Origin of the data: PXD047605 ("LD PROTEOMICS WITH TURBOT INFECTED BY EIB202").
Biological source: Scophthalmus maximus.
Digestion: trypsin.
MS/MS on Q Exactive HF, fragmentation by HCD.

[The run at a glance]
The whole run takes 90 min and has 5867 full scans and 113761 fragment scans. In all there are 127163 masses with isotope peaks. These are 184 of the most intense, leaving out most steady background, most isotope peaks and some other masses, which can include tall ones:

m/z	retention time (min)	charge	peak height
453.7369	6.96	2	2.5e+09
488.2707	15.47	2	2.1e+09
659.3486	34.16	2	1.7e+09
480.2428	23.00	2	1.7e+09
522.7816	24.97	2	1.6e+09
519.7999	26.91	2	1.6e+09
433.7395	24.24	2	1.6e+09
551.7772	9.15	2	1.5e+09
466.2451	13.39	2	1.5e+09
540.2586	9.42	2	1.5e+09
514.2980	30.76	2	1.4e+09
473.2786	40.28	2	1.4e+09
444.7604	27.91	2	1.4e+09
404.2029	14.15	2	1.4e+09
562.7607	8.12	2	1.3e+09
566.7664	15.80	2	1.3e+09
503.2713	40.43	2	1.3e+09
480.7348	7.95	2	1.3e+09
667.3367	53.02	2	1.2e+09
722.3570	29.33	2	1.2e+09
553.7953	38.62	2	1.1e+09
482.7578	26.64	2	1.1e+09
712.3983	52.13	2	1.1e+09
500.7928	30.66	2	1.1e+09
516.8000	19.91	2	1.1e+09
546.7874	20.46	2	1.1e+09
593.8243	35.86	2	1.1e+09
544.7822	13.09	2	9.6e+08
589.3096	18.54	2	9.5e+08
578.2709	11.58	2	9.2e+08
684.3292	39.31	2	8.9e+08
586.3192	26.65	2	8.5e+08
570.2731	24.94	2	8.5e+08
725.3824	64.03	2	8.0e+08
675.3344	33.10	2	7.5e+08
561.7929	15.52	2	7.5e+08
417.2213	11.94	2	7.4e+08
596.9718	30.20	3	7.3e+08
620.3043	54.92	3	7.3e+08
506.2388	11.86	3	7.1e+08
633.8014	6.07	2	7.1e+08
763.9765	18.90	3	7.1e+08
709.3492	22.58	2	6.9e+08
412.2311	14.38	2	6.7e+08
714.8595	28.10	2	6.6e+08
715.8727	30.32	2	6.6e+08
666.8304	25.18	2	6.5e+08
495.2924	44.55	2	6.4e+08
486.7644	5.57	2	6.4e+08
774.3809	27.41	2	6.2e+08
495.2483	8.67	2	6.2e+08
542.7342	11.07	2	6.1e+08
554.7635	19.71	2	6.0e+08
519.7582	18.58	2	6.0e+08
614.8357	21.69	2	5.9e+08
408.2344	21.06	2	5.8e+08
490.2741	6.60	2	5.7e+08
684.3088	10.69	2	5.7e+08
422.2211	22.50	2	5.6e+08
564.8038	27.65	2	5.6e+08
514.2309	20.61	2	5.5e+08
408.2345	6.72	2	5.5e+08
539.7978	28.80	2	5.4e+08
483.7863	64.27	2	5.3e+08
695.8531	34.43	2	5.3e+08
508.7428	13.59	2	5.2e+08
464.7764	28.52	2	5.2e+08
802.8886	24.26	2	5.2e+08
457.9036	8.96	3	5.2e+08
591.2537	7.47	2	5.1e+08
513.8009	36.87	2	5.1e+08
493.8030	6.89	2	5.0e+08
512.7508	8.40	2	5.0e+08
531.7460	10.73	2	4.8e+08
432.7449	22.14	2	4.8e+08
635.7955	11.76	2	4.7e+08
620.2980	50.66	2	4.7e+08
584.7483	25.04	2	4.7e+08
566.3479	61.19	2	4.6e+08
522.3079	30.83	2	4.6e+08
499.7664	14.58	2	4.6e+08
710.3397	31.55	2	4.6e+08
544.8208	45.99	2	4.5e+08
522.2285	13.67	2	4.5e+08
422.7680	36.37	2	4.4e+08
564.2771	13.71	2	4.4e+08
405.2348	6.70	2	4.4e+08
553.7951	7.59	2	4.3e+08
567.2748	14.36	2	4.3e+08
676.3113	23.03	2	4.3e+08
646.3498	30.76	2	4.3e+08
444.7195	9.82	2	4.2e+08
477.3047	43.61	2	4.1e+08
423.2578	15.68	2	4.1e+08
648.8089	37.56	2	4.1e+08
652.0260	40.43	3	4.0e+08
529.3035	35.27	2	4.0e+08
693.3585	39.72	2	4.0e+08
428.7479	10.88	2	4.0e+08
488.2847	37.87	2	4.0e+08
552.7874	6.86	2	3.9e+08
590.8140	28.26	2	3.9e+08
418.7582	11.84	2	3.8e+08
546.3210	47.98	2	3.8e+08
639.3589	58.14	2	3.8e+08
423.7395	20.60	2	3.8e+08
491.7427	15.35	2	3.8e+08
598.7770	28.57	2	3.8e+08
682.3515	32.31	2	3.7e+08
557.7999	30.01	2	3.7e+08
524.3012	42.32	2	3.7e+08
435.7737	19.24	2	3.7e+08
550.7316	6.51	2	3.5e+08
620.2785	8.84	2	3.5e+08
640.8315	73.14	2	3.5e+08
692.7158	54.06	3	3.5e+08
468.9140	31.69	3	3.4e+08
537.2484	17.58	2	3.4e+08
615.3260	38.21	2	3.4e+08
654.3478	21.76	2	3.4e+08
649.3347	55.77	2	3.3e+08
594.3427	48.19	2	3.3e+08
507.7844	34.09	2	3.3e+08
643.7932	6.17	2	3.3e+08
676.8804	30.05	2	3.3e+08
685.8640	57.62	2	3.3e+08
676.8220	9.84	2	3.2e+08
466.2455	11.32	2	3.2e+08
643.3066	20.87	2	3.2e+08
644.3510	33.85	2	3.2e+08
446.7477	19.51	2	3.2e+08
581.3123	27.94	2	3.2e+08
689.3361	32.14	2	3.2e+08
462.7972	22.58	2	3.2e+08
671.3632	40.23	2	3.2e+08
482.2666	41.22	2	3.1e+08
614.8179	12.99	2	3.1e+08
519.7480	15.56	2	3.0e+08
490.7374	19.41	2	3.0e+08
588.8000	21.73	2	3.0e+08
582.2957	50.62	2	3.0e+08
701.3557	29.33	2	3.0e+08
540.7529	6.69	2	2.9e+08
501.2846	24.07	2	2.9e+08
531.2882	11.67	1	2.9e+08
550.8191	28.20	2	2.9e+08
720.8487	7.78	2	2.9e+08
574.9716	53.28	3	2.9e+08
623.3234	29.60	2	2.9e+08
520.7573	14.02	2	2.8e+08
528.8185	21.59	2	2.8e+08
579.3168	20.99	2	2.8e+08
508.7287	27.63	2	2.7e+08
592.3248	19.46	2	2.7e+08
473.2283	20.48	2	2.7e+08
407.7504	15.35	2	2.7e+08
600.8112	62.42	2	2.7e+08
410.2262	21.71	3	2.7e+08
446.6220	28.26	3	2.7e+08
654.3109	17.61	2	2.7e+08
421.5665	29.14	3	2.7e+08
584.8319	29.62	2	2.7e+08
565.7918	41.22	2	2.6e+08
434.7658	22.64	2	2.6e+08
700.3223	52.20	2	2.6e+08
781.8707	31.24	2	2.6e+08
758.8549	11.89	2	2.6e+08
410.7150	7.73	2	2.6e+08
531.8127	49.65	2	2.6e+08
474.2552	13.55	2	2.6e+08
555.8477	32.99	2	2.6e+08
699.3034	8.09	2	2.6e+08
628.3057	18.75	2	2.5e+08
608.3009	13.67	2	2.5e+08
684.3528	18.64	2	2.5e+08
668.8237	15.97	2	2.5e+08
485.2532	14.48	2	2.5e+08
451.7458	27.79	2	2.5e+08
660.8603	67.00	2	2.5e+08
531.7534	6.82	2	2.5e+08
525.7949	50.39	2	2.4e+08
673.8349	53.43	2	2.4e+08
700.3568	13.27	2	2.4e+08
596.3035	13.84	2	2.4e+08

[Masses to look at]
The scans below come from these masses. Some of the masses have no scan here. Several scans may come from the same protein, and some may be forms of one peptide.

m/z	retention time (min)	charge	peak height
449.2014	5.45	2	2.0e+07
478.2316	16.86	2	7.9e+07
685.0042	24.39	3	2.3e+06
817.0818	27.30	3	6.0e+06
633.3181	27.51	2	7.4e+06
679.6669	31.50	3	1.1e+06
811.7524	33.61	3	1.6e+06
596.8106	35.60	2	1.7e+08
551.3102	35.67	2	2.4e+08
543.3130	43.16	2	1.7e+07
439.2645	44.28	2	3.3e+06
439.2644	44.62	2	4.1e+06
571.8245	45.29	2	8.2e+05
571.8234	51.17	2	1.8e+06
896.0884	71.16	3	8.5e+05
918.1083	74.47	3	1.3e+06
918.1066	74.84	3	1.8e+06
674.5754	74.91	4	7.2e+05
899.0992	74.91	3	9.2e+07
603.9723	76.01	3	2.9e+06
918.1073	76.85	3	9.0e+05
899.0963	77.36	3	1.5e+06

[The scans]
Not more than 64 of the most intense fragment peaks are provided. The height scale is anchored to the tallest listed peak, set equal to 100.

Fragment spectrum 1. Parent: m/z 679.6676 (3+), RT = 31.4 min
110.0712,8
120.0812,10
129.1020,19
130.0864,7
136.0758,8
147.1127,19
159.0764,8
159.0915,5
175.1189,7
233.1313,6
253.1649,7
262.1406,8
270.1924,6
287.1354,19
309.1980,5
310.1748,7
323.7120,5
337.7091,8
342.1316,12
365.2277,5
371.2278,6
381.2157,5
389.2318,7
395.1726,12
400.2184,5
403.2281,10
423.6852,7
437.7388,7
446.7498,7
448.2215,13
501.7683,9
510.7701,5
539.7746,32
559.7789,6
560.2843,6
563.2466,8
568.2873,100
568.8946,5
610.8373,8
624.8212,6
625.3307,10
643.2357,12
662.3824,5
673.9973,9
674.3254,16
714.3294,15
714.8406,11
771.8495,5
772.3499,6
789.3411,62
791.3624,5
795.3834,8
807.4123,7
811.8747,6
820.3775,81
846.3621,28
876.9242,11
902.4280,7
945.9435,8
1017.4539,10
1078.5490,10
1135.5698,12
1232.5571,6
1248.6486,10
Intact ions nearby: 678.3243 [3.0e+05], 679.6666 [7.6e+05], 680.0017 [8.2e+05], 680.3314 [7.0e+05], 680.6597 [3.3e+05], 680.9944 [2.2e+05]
Peak assignments:
immonium H	110.0712
y1-H2O	129.1020
y1-NH3	130.0864
y1	147.1127
immonium W	159.0915
b3-H2O++	175.1189
b2-NH3	253.1649
y2	262.1406
b2	270.1924
b5++	337.7091
int(PED)	342.1316
y6++	395.1726
b6++	403.2281
b7-H2O++	437.7388
b7++	446.7498
y3	448.2215
b8-H2O++	501.7683
b8++	510.7701
b9-NH3++	559.7789
b9-NH3++ M+1	560.2843
y4	563.2466
b9++	568.2873
b10++	624.8212
int(PEDWD)	643.2357
p-NH3+++	673.9973
p-NH3+++ M+1	674.3254
y6	789.3411
b13++	795.3834
y7	902.4280
b15++	945.9435
y8	1017.4539
b9	1135.5698
y10	1232.5571
b10	1248.6486
Putative IDs:
* LRPH[Carbamidomethyl]LMSQDIPEDWDK | toss-up, 60%
* LRPHLM[Carbamidomethyl]SQDIPEDWDK | long shot, 15%

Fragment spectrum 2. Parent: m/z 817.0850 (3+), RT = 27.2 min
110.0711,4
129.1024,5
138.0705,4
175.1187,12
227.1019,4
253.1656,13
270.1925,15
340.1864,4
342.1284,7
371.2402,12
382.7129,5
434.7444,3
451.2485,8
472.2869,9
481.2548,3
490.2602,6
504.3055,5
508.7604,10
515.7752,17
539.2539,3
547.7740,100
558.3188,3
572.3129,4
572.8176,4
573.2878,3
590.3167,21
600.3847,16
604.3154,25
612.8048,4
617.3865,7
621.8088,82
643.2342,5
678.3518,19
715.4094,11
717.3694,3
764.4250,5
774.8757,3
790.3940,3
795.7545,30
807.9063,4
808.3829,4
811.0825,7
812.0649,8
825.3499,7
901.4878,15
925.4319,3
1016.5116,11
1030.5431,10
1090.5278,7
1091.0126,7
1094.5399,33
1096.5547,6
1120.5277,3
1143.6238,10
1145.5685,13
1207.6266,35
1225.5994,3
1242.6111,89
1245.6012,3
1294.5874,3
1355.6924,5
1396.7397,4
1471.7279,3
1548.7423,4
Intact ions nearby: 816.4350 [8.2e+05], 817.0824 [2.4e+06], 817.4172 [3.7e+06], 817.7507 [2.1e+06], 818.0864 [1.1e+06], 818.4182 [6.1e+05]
Peak assignments:
immonium H	110.0711
y1	175.1187
int(PE)	227.1019
b2-NH3	253.1656
b2	270.1925
int(IPE)	340.1864
int(PED)	342.1284
y3	371.2402
b6++	382.7129
y7++	451.2485
y4	472.2869
b8-H2O++	481.2548
b8++	490.2602
b4	504.3055
y8++	508.7604
b9-NH3++	539.2539
b9++	547.7740
y9++	573.2878
y5	600.3847
b10++	604.3154
y10-H2O++	612.8048
b5	617.3865
y10++	621.8088
int(PEDWD)	643.2342
y11++	678.3518
y6	715.4094
b12++	717.3694
b6	764.4250
b13++	774.8757
p-H2O+++	811.0825
y7	901.4878
b15++	925.4319
y8	1016.5116
b9-CH4SO	1030.5431
y18++	1090.5278
b9	1094.5399
b10-CH4SO	1143.6238
y9	1145.5685
b10	1207.6266
y10	1242.6111
y11	1355.6924
b13	1548.7423
Putative IDs:
* LRPHLM[Oxidation]SQDIPEDWDKTPVR | near certain, 99%

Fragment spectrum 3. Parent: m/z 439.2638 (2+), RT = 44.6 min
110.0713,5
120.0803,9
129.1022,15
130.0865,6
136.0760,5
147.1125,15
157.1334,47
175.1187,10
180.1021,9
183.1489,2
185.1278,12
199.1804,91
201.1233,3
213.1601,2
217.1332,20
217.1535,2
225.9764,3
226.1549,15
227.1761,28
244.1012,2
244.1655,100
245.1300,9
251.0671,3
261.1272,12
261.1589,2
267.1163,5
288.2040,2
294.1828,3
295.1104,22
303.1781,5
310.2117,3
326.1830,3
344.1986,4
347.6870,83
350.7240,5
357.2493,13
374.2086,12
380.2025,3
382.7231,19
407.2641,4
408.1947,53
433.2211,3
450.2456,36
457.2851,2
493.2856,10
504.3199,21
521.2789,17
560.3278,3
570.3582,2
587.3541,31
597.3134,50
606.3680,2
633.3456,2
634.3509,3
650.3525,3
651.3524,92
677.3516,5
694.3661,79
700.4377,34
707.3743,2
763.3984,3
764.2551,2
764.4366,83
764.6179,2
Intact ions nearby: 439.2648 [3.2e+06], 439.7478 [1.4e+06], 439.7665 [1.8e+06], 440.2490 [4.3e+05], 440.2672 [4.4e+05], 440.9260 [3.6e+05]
Peak assignments:
immonium F	120.0803
y1-H2O	129.1022
y1-NH3	130.0865
y1	147.1125
a2	199.1804
y2-H2O	226.1549
b2	227.1761
y2	244.1655
int(LM[Oxidation])	261.1272
int(FL)	261.1589
int(M[Oxidation]F-CO)	267.1163
y5-CH4SO++	294.1828
int(M[Oxidation]F)	295.1104
b3-CH4SO	310.2117
y5++	326.1830
y6-CH4SO++	350.7240
y3	357.2493
b3	374.2086
y6++	382.7231
p-CH4SO++	407.2641
int(LM[Oxidation]F)	408.1947
a4	493.2856
y4	504.3199
b4	521.2789
y5-CH4SO	587.3541
y5	651.3524
y6-CH4SO	700.4377
y6	764.4366
Putative IDs:
* ILM[Oxidation]FLPK | near certain, 99%

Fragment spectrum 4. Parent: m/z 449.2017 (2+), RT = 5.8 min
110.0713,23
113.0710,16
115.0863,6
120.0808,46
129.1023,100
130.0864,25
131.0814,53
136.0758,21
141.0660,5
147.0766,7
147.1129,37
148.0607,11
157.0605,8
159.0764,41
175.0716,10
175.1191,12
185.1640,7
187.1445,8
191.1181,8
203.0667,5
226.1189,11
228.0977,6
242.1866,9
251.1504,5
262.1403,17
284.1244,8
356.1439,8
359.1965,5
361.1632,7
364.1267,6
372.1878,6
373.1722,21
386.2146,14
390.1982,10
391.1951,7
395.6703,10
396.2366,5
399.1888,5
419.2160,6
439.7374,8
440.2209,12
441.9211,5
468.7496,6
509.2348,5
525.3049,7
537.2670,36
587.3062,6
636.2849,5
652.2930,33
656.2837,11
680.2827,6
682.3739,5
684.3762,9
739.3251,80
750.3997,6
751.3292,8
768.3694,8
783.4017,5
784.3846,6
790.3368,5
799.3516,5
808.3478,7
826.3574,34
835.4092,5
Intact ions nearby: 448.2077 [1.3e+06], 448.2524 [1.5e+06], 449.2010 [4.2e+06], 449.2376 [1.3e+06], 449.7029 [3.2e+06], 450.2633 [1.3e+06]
Peak assignments:
immonium F	120.0808
y1-H2O	129.1023
y1-NH3	130.0864
a2	131.0814
b2-H2O	141.0660
int(SS-CO)	147.0766
y1	147.1129
int(SS-H2O)	157.0605
b2	159.0764
int(SS)	175.0716
int(SD)	203.0667
b3-H2O	228.0977
y2	262.1403
y6-H2O++	361.1632
y3-H2O	372.1878
y3-NH3	373.1722
y3	390.1982
y4	537.2670
y5	652.2930
y6	739.3251
y7-H2O	808.3478
y7	826.3574
Putative IDs:
* ASSDFQDK | near certain, 99%

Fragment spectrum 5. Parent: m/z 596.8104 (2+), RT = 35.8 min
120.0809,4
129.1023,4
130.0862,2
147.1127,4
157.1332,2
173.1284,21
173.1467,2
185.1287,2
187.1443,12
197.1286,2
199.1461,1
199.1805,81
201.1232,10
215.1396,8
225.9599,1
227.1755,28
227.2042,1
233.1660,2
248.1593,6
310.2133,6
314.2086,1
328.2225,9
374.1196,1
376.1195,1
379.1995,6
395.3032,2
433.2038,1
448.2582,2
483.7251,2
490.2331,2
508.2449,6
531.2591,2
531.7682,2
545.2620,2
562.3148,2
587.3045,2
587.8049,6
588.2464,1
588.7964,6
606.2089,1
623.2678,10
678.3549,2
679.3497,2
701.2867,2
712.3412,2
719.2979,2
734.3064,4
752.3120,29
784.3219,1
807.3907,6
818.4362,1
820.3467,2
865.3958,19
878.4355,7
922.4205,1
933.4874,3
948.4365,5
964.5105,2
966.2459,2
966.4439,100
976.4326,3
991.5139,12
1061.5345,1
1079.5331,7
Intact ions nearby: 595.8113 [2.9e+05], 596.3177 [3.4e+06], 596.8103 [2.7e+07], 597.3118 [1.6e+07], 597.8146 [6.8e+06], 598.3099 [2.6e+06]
Peak assignments:
y1-H2O	129.1023
y1-NH3	130.0862
y1	147.1127
int(IT-CO)	187.1443
int(IT-H2O)	197.1286
a2	199.1805
int(IT)	215.1396
b2	227.1755
y2	248.1593
b3-H2O	310.2133
b3	328.2225
int(EDE)	374.1196
int(DEM)	376.1195
y3	379.1995
y7++	433.2038
y8++	483.7251
y4-H2O	490.2331
y4	508.2449
y9-H2O++	531.2591
p-H2O++	587.8049
y5	623.2678
y6-H2O	734.3064
y6	752.3120
y7	865.3958
y8-H2O	948.4365
y8	966.4439
y9	1079.5331
Putative IDs:
* LITLEDEMTK | near certain, 99%
Likely co-fragmented peptide: TVLAETEGMLK/2 at m/z 596.32, with b2 201.1232, b3 314.2086, y4 448.2582, y7 807.3907, y9 991.5139

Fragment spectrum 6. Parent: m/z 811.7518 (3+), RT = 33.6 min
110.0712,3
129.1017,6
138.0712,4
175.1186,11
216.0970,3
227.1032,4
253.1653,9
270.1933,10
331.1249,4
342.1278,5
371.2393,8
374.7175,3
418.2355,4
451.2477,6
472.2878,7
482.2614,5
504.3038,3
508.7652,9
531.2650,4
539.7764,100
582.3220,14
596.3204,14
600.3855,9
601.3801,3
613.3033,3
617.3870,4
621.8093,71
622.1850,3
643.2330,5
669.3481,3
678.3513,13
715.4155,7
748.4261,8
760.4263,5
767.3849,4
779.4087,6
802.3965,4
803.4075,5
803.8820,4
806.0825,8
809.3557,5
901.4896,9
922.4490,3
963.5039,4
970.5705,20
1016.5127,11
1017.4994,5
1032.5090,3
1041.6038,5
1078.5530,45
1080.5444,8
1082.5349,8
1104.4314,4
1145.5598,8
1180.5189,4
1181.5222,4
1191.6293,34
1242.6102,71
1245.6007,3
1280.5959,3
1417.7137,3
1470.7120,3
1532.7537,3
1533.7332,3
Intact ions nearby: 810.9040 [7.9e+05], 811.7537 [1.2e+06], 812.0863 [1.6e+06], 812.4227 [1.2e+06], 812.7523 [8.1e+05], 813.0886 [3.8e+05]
Against scan 2, the neutral mass is about 16.00 Da lighter. The peaks in common include that scan's y7, y7++, y8, y8++, y9, y10, y10++ and y11++. Shifted by that mass, divided by the ion's charge: that scan's b6 to 748.4261, b6++ to 374.7175, b8++ to 482.2614, b9 to 1078.5530, b9++ to 539.7764.
Peak assignments:
immonium H	110.0712
y1	175.1186
int(SQ)	216.0970
int(PE)	227.1032
b2-NH3	253.1653
b2	270.1933
int(SQD)	331.1249
int(PED)	342.1278
y3	371.2393
b6++	374.7175
b7++	418.2355
y7++	451.2477
y4	472.2878
b8++	482.2614
b4	504.3038
y8++	508.7652
b9-NH3++	531.2650
b9++	539.7764
b10++	596.3204
y5	600.3855
y10-NH3++	613.3033
b5	617.3870
y10++	621.8093
int(PEDWD)	643.2330
y11-H2O++	669.3481
y11++	678.3513
y6	715.4155
b6	748.4261
p-NH3+++	806.0825
y7	901.4896
b8	963.5039
y8	1016.5127
b9	1078.5530
b18++	1080.5444
y18++	1082.5349
y9	1145.5598
b10	1191.6293
y10	1242.6102
b12	1417.7137
y12	1470.7120
b13	1532.7537
Putative IDs:
* LRPHLMSQDIPEDWDKTPVR | near certain, 99%

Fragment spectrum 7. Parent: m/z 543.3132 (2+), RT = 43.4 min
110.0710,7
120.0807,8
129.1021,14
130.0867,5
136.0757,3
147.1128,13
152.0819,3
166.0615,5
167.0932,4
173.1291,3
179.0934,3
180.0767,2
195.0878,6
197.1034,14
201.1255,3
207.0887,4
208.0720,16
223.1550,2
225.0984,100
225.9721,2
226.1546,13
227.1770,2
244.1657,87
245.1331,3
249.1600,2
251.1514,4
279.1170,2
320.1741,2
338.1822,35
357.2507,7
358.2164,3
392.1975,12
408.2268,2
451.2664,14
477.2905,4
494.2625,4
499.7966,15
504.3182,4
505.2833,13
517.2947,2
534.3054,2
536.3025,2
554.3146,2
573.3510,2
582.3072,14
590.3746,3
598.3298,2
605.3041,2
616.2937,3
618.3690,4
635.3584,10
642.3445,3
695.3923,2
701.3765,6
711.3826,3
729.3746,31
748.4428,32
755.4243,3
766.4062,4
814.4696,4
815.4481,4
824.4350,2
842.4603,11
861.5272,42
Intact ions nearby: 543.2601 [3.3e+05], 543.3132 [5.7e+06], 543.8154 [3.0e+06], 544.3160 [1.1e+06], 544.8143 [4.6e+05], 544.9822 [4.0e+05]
Relative to scan 3, this peptide measures about 208.10 Da heavier. The peaks in common include that scan's y1, y2, y3 and y4. Shifted by that mass: that scan's b3 to 582.3072 (b5 here), b4 to 729.3746 (b6 here).
Peak assignments:
immonium H	110.0710
immonium F	120.0807
y1-H2O	129.1021
y1-NH3	130.0867
y1	147.1128
a2	197.1034
b2-H2O	207.0887
int(HI-CO)	223.1550
b2	225.0984
y2-H2O	226.1546
int(IL)	227.1770
y2	244.1657
int(LM)	245.1331
int(HI)	251.1514
int(MF)	279.1170
b3-H2O	320.1741
b3	338.1822
y3	357.2507
int(ILM)	358.2164
int(LMF)	392.1975
b4	451.2664
y8++	499.7966
y4	504.3182
int(ILMF)	505.2833
p-H2O++	534.3054
a5	554.3146
b5	582.3072
y5	635.3584
a6	701.3765
b6	729.3746
y6	748.4428
a7	814.4696
b7	842.4603
y7	861.5272
Putative IDs:
* SHILMFLPK | near certain, 99%

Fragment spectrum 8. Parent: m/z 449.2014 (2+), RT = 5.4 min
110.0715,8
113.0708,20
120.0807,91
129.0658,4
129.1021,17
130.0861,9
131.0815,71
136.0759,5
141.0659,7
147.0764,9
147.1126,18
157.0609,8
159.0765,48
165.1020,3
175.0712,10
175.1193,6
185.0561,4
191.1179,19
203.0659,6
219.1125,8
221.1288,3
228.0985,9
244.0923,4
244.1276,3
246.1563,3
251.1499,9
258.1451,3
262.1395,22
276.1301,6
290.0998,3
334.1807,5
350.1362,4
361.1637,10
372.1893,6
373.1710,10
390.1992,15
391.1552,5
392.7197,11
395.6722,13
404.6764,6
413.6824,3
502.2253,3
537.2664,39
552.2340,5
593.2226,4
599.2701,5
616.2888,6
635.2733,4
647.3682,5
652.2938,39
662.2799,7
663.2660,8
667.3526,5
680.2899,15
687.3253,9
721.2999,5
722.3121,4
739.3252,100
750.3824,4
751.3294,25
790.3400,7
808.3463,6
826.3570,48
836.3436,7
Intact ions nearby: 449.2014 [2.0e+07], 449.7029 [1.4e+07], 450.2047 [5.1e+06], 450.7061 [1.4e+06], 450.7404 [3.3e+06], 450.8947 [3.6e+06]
The same precursor as scan 4 and at about the same time. Shared peaks include that scan's b2, y1, y2, y3, y4, y5, y6 and y7.
Peak assignments:
immonium F	120.0807
y1-H2O	129.1021
y1-NH3	130.0861
a2	131.0815
b2-H2O	141.0659
int(SS-CO)	147.0764
y1	147.1126
int(SS-H2O)	157.0609
b2	159.0765
int(SS)	175.0712
int(SD-H2O)	185.0561
int(SD)	203.0659
b3-H2O	228.0985
int(QD)	244.0923
y2-H2O	244.1276
y2	262.1395
int(SSD)	290.0998
int(SDF)	350.1362
y6-H2O++	361.1637
y3-H2O	372.1893
y3-NH3	373.1710
y3	390.1992
y7-H2O++	404.6764
y7++	413.6824
y4	537.2664
y5-NH3	635.2733
y5	652.2938
y6	739.3252
y7-H2O	808.3463
y7	826.3570
Putative IDs:
* ASSDFQDK | near certain, 99%

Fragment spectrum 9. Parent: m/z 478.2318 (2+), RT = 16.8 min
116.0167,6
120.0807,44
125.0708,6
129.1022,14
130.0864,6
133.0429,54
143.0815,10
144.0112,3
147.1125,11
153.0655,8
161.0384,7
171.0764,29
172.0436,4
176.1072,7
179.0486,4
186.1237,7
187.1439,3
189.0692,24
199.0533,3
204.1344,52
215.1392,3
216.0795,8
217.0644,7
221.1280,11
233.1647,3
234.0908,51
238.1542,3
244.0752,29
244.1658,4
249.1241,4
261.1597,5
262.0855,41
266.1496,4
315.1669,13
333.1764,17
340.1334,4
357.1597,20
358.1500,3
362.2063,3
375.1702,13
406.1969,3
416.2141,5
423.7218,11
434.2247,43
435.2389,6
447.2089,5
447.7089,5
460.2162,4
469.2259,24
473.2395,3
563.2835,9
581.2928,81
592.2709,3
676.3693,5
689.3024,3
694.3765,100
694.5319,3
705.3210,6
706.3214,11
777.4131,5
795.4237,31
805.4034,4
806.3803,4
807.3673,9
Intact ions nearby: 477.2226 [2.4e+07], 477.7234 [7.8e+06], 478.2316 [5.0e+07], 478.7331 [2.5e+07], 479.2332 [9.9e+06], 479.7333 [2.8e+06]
Peak assignments:
immonium F	120.0807
y1-H2O	129.1022
y1-NH3	130.0864
a1	133.0429
y1	147.1125
y2-H2O	186.1237
int(TL-CO)	187.1439
y2	204.1344
int(TL)	215.1392
int(FT-CO)	221.1280
int(LF-CO)	233.1647
a2	234.0908
b2-H2O	244.0752
int(FT)	249.1241
int(LF)	261.1597
b2	262.0855
y3-H2O	315.1669
y3	333.1764
b3-H2O	357.1597
int(TLF)	362.2063
b3	375.1702
y4-H2O	416.2141
y4	434.2247
p-H2O++	469.2259
y5-H2O	563.2835
y5	581.2928
y6-H2O	676.3693
y6	694.3765
y7-H2O	777.4131
y7	795.4237
Putative IDs:
* C[Carbamidomethyl]TLFTEGK | near certain, 99%

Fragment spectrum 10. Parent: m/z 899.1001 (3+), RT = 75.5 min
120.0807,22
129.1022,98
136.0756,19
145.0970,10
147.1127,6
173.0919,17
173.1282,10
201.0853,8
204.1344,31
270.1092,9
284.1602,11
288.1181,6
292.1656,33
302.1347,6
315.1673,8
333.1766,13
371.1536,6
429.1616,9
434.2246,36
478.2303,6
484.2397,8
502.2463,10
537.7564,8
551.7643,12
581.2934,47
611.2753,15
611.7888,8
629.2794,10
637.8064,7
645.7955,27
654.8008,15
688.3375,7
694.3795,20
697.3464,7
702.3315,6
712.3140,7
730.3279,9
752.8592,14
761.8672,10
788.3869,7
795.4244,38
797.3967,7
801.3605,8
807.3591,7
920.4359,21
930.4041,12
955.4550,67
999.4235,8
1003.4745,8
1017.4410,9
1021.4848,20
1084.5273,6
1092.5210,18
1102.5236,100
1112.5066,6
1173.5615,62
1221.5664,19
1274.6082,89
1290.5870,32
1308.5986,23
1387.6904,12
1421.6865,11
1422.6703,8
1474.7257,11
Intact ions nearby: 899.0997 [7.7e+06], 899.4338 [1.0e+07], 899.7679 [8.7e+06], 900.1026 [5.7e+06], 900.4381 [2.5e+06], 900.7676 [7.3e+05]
Against scan 9, the neutral mass is about 1739.83 Da heavier. Shared peaks include that scan's y1, y2, y3, y4, y5, y6 and y7.
Peak assignments:
immonium F	120.0807
y1-H2O	129.1022
immonium Y	136.0756
int(TA-CO)	145.0970
y1	147.1127
int(TA)	173.0919
int(AE)	201.0853
y2	204.1344
int(AES-H2O)	270.1092
int(AES)	288.1181
b2	292.1656
int(TAE)	302.1347
y3-H2O	315.1673
y3	333.1766
int(PESD)	429.1616
y4	434.2246
y8++	478.2303
b10-H2O++	537.7564
y9++	551.7643
y5	581.2934
int(PESDSI)	629.2794
y11++	637.8064
b12-H2O++	645.7955
b12++	654.8008
y6	694.3795
b13-H2O++	702.3315
b14-H2O++	752.8592
b14++	761.8672
b15-H2O++	788.3869
y7	795.4244
b7	807.3591
b8	920.4359
y8	955.4550
b9-H2O	1003.4745
b9	1021.4848
b10	1092.5210
y9	1102.5236
y10	1173.5615
b11	1221.5664
y11	1274.6082
b12-H2O	1290.5870
b12	1308.5986
y12	1387.6904
b13	1421.6865
y13	1474.7257
Putative IDs:
* YKPESDSITAESITAFC[Carbamidomethyl]TLFTEGK | near certain, 99%

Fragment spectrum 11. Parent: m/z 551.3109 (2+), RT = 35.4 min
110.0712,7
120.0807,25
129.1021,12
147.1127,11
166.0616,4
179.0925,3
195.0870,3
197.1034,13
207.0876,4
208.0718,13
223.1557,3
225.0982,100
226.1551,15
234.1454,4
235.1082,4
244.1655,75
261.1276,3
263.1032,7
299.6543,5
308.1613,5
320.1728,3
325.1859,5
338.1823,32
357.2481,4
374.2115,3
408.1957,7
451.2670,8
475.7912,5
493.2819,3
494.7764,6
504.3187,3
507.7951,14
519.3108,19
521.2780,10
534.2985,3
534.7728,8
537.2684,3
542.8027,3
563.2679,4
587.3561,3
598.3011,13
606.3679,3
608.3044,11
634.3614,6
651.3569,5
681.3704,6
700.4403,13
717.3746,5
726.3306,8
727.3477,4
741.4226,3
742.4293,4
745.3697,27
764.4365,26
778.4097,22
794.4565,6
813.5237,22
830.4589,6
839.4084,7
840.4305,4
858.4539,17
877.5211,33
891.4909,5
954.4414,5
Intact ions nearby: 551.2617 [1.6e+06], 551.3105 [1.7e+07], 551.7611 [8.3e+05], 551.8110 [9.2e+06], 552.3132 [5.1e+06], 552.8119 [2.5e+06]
Compared with scan 7, the neutral mass is about 16.00 Da heavier. Recurring here: scan 7's b2, b3, b4, y1, y2, y3 and y4. Moved by the same mass: scan 7's b5 to 598.3011, b6 to 745.3697, b7 to 858.4539, y5 to 651.3569, y6 to 764.4365.
Peak assignments:
immonium H	110.0712
immonium F	120.0807
y1-H2O	129.1021
y1	147.1127
a2	197.1034
b2-H2O	207.0876
b2	225.0982
y2-H2O	226.1551
y2	244.1655
int(LM[Oxidation])	261.1276
b5++	299.6543
b3-H2O	320.1728
b3	338.1823
y3	357.2481
y6-NH3++	374.2115
int(LM[Oxidation]F)	408.1957
b4	451.2670
y8-CH4SO++	475.7912
y4	504.3187
y8++	507.7951
p-CH4SO++	519.3108
int(ILM[Oxidation]F)	521.2780
y5-CH4SO	587.3561
b5	598.3011
y5	651.3569
b6-CH4SO	681.3704
y6-CH4SO	700.4403
a6	717.3746
b6	745.3697
y6	764.4365
b7-CH4SO	794.4565
y7-CH4SO	813.5237
a7	830.4589
b7	858.4539
y7	877.5211
Putative IDs:
* SHILM[Oxidation]FLPK | near certain, 99%
Likely co-fragmented peptide: FDLYDVDSK/2 at m/z 551.26, with y2 234.1454, b2 263.1032, y5 563.2679, y6 726.3306, y7 839.4084, y8 954.4414

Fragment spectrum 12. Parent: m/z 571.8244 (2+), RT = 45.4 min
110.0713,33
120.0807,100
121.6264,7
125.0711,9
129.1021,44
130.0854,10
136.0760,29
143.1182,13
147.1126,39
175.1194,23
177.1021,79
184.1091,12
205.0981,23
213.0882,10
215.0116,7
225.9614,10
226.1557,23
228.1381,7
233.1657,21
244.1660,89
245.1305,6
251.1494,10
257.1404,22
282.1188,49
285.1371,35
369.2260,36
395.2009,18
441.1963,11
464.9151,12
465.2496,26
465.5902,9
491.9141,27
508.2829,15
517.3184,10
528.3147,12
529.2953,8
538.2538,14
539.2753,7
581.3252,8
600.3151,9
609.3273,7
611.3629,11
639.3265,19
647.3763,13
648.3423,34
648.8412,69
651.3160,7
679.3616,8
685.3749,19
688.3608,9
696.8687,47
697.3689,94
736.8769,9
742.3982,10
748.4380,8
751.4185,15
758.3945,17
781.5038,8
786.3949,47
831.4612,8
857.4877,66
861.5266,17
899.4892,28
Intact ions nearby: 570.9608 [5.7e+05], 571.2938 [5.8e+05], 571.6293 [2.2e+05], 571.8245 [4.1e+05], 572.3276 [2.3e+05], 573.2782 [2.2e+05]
Compared with scan 7, the neutral mass is about 57.02 Da heavier. Recurring here: that scan's y1, y2, y6 and y7. Shifted by that mass: scan 7's b2 to 282.1188, b3 to 395.2009, b4 to 508.2829, b5 to 639.3265, b6 to 786.3949.
Peak assignments:
immonium H	110.0713
immonium F	120.0807
y1-H2O	129.1021
y1-NH3	130.0854
y1	147.1126
y2-H2O	226.1557
y2	244.1660
b2	282.1188
b3	395.2009
b4	508.2829
y8++	528.3147
b5	639.3265
y6	748.4380
b6	786.3949
y7	861.5266
b7	899.4892
Putative IDs:
* SH[Carbamidomethyl]ILMFLPK | likely, 65%
* [Carbamidomethyl]-SHILMFLPK | long shot, 5%

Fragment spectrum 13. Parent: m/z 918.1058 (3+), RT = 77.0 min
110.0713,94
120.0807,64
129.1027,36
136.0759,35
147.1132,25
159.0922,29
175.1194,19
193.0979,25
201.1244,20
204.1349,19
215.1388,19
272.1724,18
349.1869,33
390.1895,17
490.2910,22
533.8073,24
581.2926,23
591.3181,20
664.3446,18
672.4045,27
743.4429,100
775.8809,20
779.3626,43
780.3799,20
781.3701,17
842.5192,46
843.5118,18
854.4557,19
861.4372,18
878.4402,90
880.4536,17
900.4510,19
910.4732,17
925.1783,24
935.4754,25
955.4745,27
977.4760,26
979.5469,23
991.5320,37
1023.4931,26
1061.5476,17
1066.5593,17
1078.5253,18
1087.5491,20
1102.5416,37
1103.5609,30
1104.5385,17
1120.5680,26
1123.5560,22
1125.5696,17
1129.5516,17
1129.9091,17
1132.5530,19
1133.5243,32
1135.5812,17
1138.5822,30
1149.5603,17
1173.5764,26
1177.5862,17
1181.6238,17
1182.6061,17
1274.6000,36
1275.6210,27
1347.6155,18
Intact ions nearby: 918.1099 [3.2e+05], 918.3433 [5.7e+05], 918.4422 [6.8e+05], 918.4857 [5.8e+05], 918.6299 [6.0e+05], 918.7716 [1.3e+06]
Peak assignments:
immonium F	120.0807
y1-H2O	129.1027
immonium Y	136.0759
y1	147.1132
a1	193.0979
y2	204.1349
b2	349.1869
y5	581.2926
b14-H2O++	781.3701
y8	955.4745
b8	977.4760
b9	1078.5253
y9	1102.5416
b10	1149.5603
y10	1173.5764
y11	1274.6000
b12-H2O	1347.6155
Putative IDs:
* [Carbamidomethyl]-YKPESDSITAESITAFC[Carbamidomethyl]TLFTEGK | long shot, 25%
* YK[Carbamidomethyl]PESDSITAESITAFC[Carbamidomethyl]TLFTEGK | long shot, 10%

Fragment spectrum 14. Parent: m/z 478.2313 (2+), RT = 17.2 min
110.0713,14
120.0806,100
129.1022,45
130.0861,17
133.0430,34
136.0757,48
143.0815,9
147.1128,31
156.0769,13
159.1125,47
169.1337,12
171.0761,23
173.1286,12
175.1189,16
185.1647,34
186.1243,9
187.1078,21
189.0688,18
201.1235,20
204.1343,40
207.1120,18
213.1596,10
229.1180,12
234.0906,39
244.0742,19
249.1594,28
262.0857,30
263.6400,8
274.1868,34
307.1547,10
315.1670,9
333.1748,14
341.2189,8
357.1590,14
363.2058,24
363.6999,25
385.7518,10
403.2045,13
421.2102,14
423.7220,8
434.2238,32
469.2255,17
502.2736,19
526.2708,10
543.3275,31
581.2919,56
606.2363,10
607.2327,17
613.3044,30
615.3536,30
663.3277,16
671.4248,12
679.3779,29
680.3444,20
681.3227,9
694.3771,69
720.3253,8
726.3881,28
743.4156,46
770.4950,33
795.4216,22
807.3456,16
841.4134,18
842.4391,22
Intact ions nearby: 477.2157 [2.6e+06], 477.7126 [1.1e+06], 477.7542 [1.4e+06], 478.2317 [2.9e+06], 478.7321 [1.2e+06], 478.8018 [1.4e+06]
Same precursor as scan 9 and at about the same time. The peaks in common include that scan's b2, y1, y2, y3, y4, y5, y6 and y7.
Peak assignments:
immonium F	120.0806
y1-H2O	129.1022
y1-NH3	130.0861
a1	133.0430
y1	147.1128
y2-H2O	186.1243
y2-NH3	187.1078
y2	204.1343
a2	234.0906
b2-H2O	244.0742
b2	262.0857
y3-H2O	315.1670
y3	333.1748
b3-H2O	357.1590
y4	434.2238
p-H2O++	469.2255
y5	581.2919
y6	694.3771
y7	795.4216
Putative IDs:
* C[Carbamidomethyl]TLFTEGK | near certain, 99%

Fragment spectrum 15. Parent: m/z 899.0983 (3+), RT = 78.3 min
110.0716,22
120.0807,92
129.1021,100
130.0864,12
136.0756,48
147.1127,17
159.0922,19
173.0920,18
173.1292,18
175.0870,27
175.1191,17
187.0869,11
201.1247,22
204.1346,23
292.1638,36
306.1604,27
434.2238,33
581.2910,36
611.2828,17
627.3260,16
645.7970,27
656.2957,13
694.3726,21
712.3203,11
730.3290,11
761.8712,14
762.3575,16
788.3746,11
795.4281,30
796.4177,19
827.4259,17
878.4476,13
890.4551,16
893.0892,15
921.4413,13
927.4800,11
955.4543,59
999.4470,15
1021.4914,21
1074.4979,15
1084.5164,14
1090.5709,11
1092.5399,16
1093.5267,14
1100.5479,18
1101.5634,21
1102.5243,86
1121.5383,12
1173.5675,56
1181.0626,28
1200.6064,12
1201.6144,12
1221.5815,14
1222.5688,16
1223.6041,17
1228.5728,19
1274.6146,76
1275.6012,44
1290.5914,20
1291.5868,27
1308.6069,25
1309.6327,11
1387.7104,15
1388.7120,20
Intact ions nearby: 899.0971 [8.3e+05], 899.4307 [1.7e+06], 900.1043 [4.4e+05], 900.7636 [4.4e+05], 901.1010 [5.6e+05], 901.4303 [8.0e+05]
The same precursor as scan 10, but 3 min later. Shared peaks include that scan's y5, y6, y7, y8, y9, y10, y11 and y12.
Peak assignments:
immonium F	120.0807
y1-H2O	129.1021
y1-NH3	130.0864
immonium Y	136.0756
y1	147.1127
int(TA)	173.0920
int(SI-CO)	173.1292
int(SI)	201.1247
y2	204.1346
b2	292.1638
y4	434.2238
y5	581.2910
b11++	611.2828
b12-H2O++	645.7970
y6	694.3726
b14++	761.8712
b15-H2O++	788.3746
y7	795.4281
p-H2O+++	893.0892
y8	955.4543
b9	1021.4914
b10-H2O	1074.4979
y9-H2O	1084.5164
b10	1092.5399
y9	1102.5243
y10	1173.5675
b11	1221.5815
y11	1274.6146
b12-H2O	1290.5914
b12-NH3	1291.5868
b12	1308.6069
y12	1387.7104
y12 M+1	1388.7120
Putative IDs:
* YKPESDSITAESITAFC[Carbamidomethyl]TLFTEGK | near certain, 99%

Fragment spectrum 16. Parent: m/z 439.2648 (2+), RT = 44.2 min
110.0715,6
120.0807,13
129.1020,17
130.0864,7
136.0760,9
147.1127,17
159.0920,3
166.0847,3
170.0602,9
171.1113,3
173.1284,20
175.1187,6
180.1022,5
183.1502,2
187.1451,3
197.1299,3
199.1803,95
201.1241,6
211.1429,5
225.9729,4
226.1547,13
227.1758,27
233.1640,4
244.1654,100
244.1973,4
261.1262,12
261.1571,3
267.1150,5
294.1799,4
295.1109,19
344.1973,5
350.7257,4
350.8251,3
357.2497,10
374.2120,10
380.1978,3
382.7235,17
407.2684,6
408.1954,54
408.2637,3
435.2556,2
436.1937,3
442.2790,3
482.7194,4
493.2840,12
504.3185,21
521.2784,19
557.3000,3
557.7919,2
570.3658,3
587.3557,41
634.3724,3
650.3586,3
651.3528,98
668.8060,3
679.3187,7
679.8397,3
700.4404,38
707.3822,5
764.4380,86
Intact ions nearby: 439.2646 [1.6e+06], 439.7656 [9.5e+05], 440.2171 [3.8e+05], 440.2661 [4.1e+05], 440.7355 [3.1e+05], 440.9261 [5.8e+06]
The same precursor as scan 3 and at about the same time. Recurring here: scan 3's b4, y1, y2, y3, y4, y5, y6 and y6++.
Peak assignments:
immonium F	120.0807
y1-H2O	129.1020
y1-NH3	130.0864
y1	147.1127
int(LP-CO)	183.1502
a2	199.1803
int(LP)	211.1429
y2-H2O	226.1547
b2	227.1758
y2	244.1654
int(LM[Oxidation])	261.1262
int(M[Oxidation]F-CO)	267.1150
int(M[Oxidation]F)	295.1109
y6-CH4SO++	350.7257
y3	357.2497
b3	374.2120
y6++	382.7235
p-CH4SO++	407.2684
int(LM[Oxidation]F)	408.1954
a4	493.2840
y4	504.3185
b4	521.2784
b5-CH4SO	570.3658
y5-CH4SO	587.3557
y5	651.3528
y6-CH4SO	700.4404
y6	764.4380
Putative IDs:
* ILM[Oxidation]FLPK | near certain, 99%

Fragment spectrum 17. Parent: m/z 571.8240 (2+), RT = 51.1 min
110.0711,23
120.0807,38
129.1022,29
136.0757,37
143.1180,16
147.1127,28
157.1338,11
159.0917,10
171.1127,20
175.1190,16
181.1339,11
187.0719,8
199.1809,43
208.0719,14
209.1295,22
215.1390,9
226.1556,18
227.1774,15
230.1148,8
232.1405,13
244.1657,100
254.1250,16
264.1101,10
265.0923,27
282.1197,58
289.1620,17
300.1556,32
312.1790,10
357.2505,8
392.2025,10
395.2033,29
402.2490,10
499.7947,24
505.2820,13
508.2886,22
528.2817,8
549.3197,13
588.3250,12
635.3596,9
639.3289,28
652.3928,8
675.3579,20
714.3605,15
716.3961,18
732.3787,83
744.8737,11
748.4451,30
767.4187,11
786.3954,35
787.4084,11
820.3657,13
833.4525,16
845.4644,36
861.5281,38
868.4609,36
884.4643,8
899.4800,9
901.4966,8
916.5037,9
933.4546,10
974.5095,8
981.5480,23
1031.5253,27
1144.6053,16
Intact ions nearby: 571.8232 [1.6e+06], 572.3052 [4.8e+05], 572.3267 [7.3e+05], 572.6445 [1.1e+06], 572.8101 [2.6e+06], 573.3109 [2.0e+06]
Relative to scan 7, this peptide measures about 57.02 Da heavier. The peaks in common include scan 7's y1, y2, y3, y5, y6, y7 and y8++. Shifted by that mass: scan 7's b2 to 282.1197, b3 to 395.2033, b4 to 508.2886, b5 to 639.3289, b6 to 786.3954.
Peak assignments:
immonium H	110.0711
immonium F	120.0807
y1-H2O	129.1022
y1	147.1127
y2-H2O	226.1556
y2	244.1657
a2	254.1250
b2-H2O	264.1101
b2	282.1197
y3	357.2505
int(LMF)	392.2025
b3	395.2033
y8++	499.7947
int(ILMF)	505.2820
b4	508.2886
y5	635.3596
b5	639.3289
y6	748.4451
b6	786.3954
y7	861.5281
b7	899.4800
Putative IDs:
* [Carbamidomethyl]-SHILMFLPK | toss-up, 50%
* SH[Carbamidomethyl]ILMFLPK | long shot, 25%

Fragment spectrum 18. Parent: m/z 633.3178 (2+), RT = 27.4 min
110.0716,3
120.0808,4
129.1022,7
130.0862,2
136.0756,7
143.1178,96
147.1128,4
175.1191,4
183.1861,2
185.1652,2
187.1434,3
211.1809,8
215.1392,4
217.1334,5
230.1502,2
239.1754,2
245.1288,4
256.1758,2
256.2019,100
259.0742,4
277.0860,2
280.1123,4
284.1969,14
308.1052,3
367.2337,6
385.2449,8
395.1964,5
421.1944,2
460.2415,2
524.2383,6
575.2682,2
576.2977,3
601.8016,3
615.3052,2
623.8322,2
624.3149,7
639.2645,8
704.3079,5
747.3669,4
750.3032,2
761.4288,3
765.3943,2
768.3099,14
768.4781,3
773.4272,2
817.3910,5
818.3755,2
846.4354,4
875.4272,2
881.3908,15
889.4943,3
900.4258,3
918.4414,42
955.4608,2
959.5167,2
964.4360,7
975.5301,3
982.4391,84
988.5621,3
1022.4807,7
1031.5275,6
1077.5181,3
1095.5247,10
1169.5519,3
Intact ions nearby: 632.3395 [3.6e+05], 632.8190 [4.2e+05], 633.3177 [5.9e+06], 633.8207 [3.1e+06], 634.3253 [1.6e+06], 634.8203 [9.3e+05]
Peak assignments:
y1-H2O	129.1022
y1-NH3	130.0862
a1	143.1178
y1	147.1128
int(IT-CO)	187.1434
int(IT)	215.1392
y2-H2O	230.1502
a2	256.2019
int(EM[Oxidation]-H2O)	259.0742
int(EM[Oxidation])	277.0860
b2	284.1969
b3-H2O	367.2337
b3	385.2449
y3	395.1964
y4-CH4SO	460.2415
y4	524.2383
y5-CH4SO	575.2682
p-H2O++	624.3149
y5	639.2645
y6-CH4SO	704.3079
y6-H2O	750.3032
y6	768.3099
y7-CH4SO	817.3910
y7	881.3908
y8-CH4SO	918.4414
y8-H2O	964.4360
y8	982.4391
y9-CH4SO	1031.5275
y9-H2O	1077.5181
y9	1095.5247
Putative IDs:
* [Carbamidomethyl]-LITLEDEM[Oxidation]TK | likely, 80%

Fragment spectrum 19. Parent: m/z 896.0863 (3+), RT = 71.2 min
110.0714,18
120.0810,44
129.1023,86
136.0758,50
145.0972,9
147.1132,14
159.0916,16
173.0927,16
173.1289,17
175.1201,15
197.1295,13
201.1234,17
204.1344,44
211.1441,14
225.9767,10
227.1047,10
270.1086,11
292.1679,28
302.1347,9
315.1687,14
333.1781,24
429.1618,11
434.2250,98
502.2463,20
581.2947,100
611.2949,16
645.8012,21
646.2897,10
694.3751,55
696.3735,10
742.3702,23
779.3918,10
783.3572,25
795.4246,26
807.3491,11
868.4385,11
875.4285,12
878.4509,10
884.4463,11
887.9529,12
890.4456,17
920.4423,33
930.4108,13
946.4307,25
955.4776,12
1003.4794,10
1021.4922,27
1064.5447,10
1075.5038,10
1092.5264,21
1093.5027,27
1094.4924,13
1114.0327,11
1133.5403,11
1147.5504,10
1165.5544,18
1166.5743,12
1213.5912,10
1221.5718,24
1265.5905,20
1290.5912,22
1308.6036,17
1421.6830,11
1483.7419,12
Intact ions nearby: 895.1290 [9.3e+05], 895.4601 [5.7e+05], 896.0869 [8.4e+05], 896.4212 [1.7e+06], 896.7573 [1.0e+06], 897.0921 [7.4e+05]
Compared with scan 15, this peptide measures about 9.04 Da lighter. Recurring here: scan 15's b11++, b12, y1, y2, y4, y5, y6 and y7. Moved by the same mass: that scan's y8 to 946.4307, y9 to 1093.5027, y11 to 1265.5905.
Peak assignments:
immonium F	120.0810
y1-H2O	129.1023
immonium Y	136.0758
int(TA-CO)	145.0972
y1	147.1132
int(TA)	173.0927
int(SI-CO)	173.1289
int(SI)	201.1234
y2	204.1344
int(PE)	227.1047
b2	292.1679
int(TAE)	302.1347
y3-H2O	315.1687
y3	333.1781
int(PESD)	429.1618
y4	434.2250
b9-H2O++	502.2463
y5	581.2947
b11++	611.2949
b12-H2O++	645.8012
b12-NH3++	646.2897
y6	694.3751
y7	795.4246
b7	807.3491
b8	920.4423
y8	946.4307
b9-H2O	1003.4794
b9	1021.4922
b10-NH3	1075.5038
b10	1092.5264
y9	1093.5027
b11	1221.5718
y11	1265.5905
b12-H2O	1290.5912
b12	1308.6036
b13	1421.6830
Putative IDs:
* YKPESDSITAESITAFC[Trioxidation]TLFTEGK | very likely, 90%

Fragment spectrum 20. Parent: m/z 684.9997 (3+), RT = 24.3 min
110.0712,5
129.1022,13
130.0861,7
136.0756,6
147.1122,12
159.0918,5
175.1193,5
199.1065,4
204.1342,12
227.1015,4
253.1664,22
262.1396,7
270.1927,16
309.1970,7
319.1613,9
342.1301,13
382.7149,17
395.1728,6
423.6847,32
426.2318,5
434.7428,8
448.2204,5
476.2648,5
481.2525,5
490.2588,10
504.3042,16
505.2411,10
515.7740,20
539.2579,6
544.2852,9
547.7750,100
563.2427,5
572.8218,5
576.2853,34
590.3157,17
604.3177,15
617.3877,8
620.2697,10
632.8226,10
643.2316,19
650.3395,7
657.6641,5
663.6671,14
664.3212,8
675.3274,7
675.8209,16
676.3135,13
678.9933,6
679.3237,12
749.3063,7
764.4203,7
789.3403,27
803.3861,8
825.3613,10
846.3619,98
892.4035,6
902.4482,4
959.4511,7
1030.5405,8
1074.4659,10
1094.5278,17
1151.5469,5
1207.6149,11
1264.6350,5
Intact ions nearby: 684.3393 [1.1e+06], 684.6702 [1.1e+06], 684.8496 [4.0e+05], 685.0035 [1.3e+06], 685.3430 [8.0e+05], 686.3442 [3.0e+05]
Peak assignments:
immonium H	110.0712
y1-H2O	129.1022
y1-NH3	130.0861
y1	147.1122
immonium W	159.0918
b3-H2O++	175.1193
b2-NH3	253.1664
y2	262.1396
b2	270.1927
b5++	309.1970
b6++	382.7149
y6++	423.6847
b7++	426.2318
y3	448.2204
b8-H2O++	481.2525
b8++	490.2588
b4	504.3042
b9-NH3++	539.2579
b9++	547.7750
y4	563.2427
b10++	604.3177
b5	617.3877
p-CH4SO+++	663.6671
p-H2O+++	678.9933
p-NH3+++	679.3237
y5	749.3063
b6	764.4203
b13++	803.3861
y6	846.3619
y14++	892.4035
y7	959.4511
b9-CH4SO	1030.5405
y8	1074.4659
b9	1094.5278
b10	1207.6149
Putative IDs:
* LRPHLM[Oxidation]SQDIPE[Carbamidomethyl]DWDK | toss-up, 40%
* LRPHLM[Oxidation]SQDIPED[Carbamidomethyl]WDK | long shot, 30%
* LRPHLM[Oxidation]SQDIPEDWD[Carbamidomethyl]K | long shot, 5%

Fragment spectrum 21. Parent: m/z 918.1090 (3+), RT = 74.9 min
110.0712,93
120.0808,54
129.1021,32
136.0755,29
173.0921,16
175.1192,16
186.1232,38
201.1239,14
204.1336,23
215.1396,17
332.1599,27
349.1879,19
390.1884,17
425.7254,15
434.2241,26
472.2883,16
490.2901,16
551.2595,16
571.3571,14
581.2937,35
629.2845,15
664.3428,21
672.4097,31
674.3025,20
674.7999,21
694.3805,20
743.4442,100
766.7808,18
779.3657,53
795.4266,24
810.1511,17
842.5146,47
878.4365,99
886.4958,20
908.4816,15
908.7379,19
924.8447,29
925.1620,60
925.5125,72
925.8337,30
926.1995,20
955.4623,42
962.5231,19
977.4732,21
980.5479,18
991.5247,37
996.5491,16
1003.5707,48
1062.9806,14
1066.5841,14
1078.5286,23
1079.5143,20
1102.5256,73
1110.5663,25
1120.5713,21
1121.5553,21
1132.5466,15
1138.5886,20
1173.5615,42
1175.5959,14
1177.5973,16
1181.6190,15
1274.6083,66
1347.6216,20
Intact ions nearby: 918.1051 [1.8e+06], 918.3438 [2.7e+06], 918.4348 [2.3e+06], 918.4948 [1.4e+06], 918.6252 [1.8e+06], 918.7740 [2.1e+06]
Peak assignments:
immonium F	120.0808
y1-H2O	129.1021
immonium Y	136.0755
y2-H2O	186.1232
y2	204.1336
b2-NH3	332.1599
b2	349.1879
y4	434.2241
y5	581.2937
b12-H2O++	674.3025
b12-NH3++	674.7999
y6	694.3805
y7	795.4266
y8	955.4623
y9	1102.5256
y10	1173.5615
y11	1274.6083
b12-H2O	1347.6216
Putative IDs:
* [Carbamidomethyl]-YKPESDSITAESITAFC[Carbamidomethyl]TLFTEGK | long shot, 30%
* YK[Carbamidomethyl]PESDSITAESITAFC[Carbamidomethyl]TLFTEGK | long shot, 5%

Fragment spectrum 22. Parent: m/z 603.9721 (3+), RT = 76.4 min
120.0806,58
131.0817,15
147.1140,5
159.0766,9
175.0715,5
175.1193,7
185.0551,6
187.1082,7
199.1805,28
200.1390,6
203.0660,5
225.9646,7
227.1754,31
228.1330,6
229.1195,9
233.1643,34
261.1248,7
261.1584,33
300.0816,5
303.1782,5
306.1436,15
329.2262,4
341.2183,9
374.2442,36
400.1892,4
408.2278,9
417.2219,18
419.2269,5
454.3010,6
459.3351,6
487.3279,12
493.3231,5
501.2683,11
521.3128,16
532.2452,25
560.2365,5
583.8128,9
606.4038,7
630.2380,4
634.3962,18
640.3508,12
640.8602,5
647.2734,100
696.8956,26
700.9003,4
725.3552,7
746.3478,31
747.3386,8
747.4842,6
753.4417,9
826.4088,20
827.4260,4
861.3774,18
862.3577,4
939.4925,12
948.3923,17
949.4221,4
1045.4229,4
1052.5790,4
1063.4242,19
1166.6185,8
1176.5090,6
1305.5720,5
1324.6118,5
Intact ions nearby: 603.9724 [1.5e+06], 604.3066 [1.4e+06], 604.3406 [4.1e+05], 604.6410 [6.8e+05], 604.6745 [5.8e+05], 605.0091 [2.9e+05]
Peak assignments:
immonium F	120.0806
int(DS-CO)	175.0715
y1	175.1193
int(DS-H2O)	185.0551
a2	199.1805
int(DS)	203.0660
b2	227.1754
int(ID)	229.1195
int(LF-CO)	233.1643
int(LF)	261.1584
y2	303.1782
b3	374.2442
y3-NH3	400.1892
int(FIF)	408.2278
y3	417.2219
a4	459.3351
b4	487.3279
int(LFIF)	521.3128
y4	532.2452
a5	606.4038
y5-NH3	630.2380
b5	634.3962
y5	647.2734
y6	746.3478
b6	747.4842
y7	861.3774
y8	948.3923
y9-H2O	1045.4229
y9	1063.4242
y10	1176.5090
y11-H2O	1305.5720
Putative IDs:
* ILFIFIDSDVDDNQR | near certain, 99%
Likely co-fragmented peptide: SAFLLLNLLTSHPEQK/3 at m/z 604.34, with y1 147.1140, b2 159.0766, b3 306.1436, b4 419.2269, y4 501.2683, y6 725.3552, y7 826.4088, y8 939.4925, y9 1052.5790, y10 1166.6185

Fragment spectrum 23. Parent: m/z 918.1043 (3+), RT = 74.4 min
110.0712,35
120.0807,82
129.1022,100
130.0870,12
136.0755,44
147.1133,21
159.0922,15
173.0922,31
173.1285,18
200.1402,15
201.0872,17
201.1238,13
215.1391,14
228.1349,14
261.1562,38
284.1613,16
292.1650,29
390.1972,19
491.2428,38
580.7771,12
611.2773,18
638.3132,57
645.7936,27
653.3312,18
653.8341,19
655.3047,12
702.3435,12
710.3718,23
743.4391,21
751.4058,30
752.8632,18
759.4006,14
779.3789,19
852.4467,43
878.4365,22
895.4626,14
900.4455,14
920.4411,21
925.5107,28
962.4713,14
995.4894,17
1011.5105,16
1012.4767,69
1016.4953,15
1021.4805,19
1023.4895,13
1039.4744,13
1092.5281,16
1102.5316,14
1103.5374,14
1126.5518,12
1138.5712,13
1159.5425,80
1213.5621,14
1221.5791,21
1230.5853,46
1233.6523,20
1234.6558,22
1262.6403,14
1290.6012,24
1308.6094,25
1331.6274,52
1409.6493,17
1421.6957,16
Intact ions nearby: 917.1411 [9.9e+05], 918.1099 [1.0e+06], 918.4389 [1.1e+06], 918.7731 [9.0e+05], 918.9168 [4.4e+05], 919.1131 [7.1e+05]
Peak assignments:
immonium F	120.0807
y1-H2O	129.1022
y1-NH3	130.0870
immonium Y	136.0755
y1	147.1133
int(TA)	173.0922
int(SI-CO)	173.1285
int(AE)	201.0872
int(SI)	201.1238
int(IT)	215.1391
b2	292.1650
y3	390.1972
y4	491.2428
b11++	611.2773
y5	638.3132
b12-H2O++	645.7936
b13-H2O++	702.3435
y6	751.4058
b14-H2O++	752.8632
y7	852.4467
b8	920.4411
y8	1012.4767
b9	1021.4805
b10	1092.5281
y9	1159.5425
y10-NH3	1213.5621
b11	1221.5791
y10	1230.5853
b12-H2O	1290.6012
b12	1308.6094
y11	1331.6274
b13	1421.6957
Putative IDs:
* YKPESDSITAESITAFC[Carbamidomethyl]TLFTE[Carbamidomethyl]GK | long shot, 35%

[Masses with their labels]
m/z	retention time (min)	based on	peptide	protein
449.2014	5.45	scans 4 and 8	ASSDFQDK	Protein disulfide-isomerase (A0A6A4T1H6)
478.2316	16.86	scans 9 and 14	C[Carbamidomethyl]TLFTEGK	Protein disulfide-isomerase (A0A6A4T1H6)
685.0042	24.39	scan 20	LRPHLM[Oxidation]SQDIPE[Carbamidomethyl]DWDK (only a guess)	Protein disulfide-isomerase (A0A6A4T1H6), if the peptide is right
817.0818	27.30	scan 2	LRPHLM[Oxidation]SQDIPEDWDKTPVR	Protein disulfide-isomerase (A0A6A4T1H6)
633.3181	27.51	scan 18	[Carbamidomethyl]-LITLEDEM[Oxidation]TK (uncertain)	Protein disulfide-isomerase (A0A6A4T1H6), if the peptide is right
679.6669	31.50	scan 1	LRPH[Carbamidomethyl]LMSQDIPEDWDK (uncertain)	Protein disulfide-isomerase (A0A6A4T1H6), if the peptide is right
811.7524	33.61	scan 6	LRPHLMSQDIPEDWDKTPVR	Protein disulfide-isomerase (A0A6A4T1H6)
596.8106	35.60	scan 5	LITLEDEMTK	Protein disulfide-isomerase (A0A6A4T1H6)
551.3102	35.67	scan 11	SHILM[Oxidation]FLPK	Protein disulfide-isomerase (A0A6A4T1H6)
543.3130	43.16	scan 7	SHILMFLPK	Protein disulfide-isomerase (A0A6A4T1H6)
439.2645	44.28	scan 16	ILM[Oxidation]FLPK	Protein disulfide-isomerase (A0A6A4T1H6)
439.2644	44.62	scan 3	ILM[Oxidation]FLPK	Protein disulfide-isomerase (A0A6A4T1H6)
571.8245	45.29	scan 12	SH[Carbamidomethyl]ILMFLPK (uncertain)	Protein disulfide-isomerase (A0A6A4T1H6), if the peptide is right
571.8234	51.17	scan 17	[Carbamidomethyl]-SHILMFLPK (uncertain)	Protein disulfide-isomerase (A0A6A4T1H6), if the peptide is right
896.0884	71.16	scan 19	YKPESDSITAESITAFC[Trioxidation]TLFTEGK	Protein disulfide-isomerase (A0A6A4T1H6)
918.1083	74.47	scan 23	YKPESDSITAESITAFC[Carbamidomethyl]TLFTE[Carbamidomethyl]GK (only a guess)	Protein disulfide-isomerase (A0A6A4T1H6), if the peptide is right
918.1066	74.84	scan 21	[Carbamidomethyl]-YKPESDSITAESITAFC[Carbamidomethyl]TLFTEGK (only a guess)	Protein disulfide-isomerase (A0A6A4T1H6), if the peptide is right
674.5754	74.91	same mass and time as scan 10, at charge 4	YKPESDSITAESITAFC[Carbamidomethyl]TLFTEGK	Protein disulfide-isomerase (A0A6A4T1H6)
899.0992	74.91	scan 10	YKPESDSITAESITAFC[Carbamidomethyl]TLFTEGK	Protein disulfide-isomerase (A0A6A4T1H6)
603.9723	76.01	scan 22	ILFIFIDSDVDDNQR	Protein disulfide-isomerase (A0A6A4T1H6)
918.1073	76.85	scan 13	[Carbamidomethyl]-YKPESDSITAESITAFC[Carbamidomethyl]TLFTEGK (only a guess)	Protein disulfide-isomerase (A0A6A4T1H6), if the peptide is right
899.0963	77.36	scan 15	YKPESDSITAESITAFC[Carbamidomethyl]TLFTEGK	Protein disulfide-isomerase (A0A6A4T1H6)

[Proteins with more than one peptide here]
- Scans 2, 3, 4, 5, 6, 7, 8, 9, 10, 11, 14, 15, 16, 19 and 22: 8 peptides of Protein disulfide-isomerase (F2P81_010754, A0A6A4T1H6). These scans cover residues 253-269, 284-298 and 315-368 of its 693 residues. Scans 1, 12, 13, 17, 18, 20, 21 and 23 may belong here too.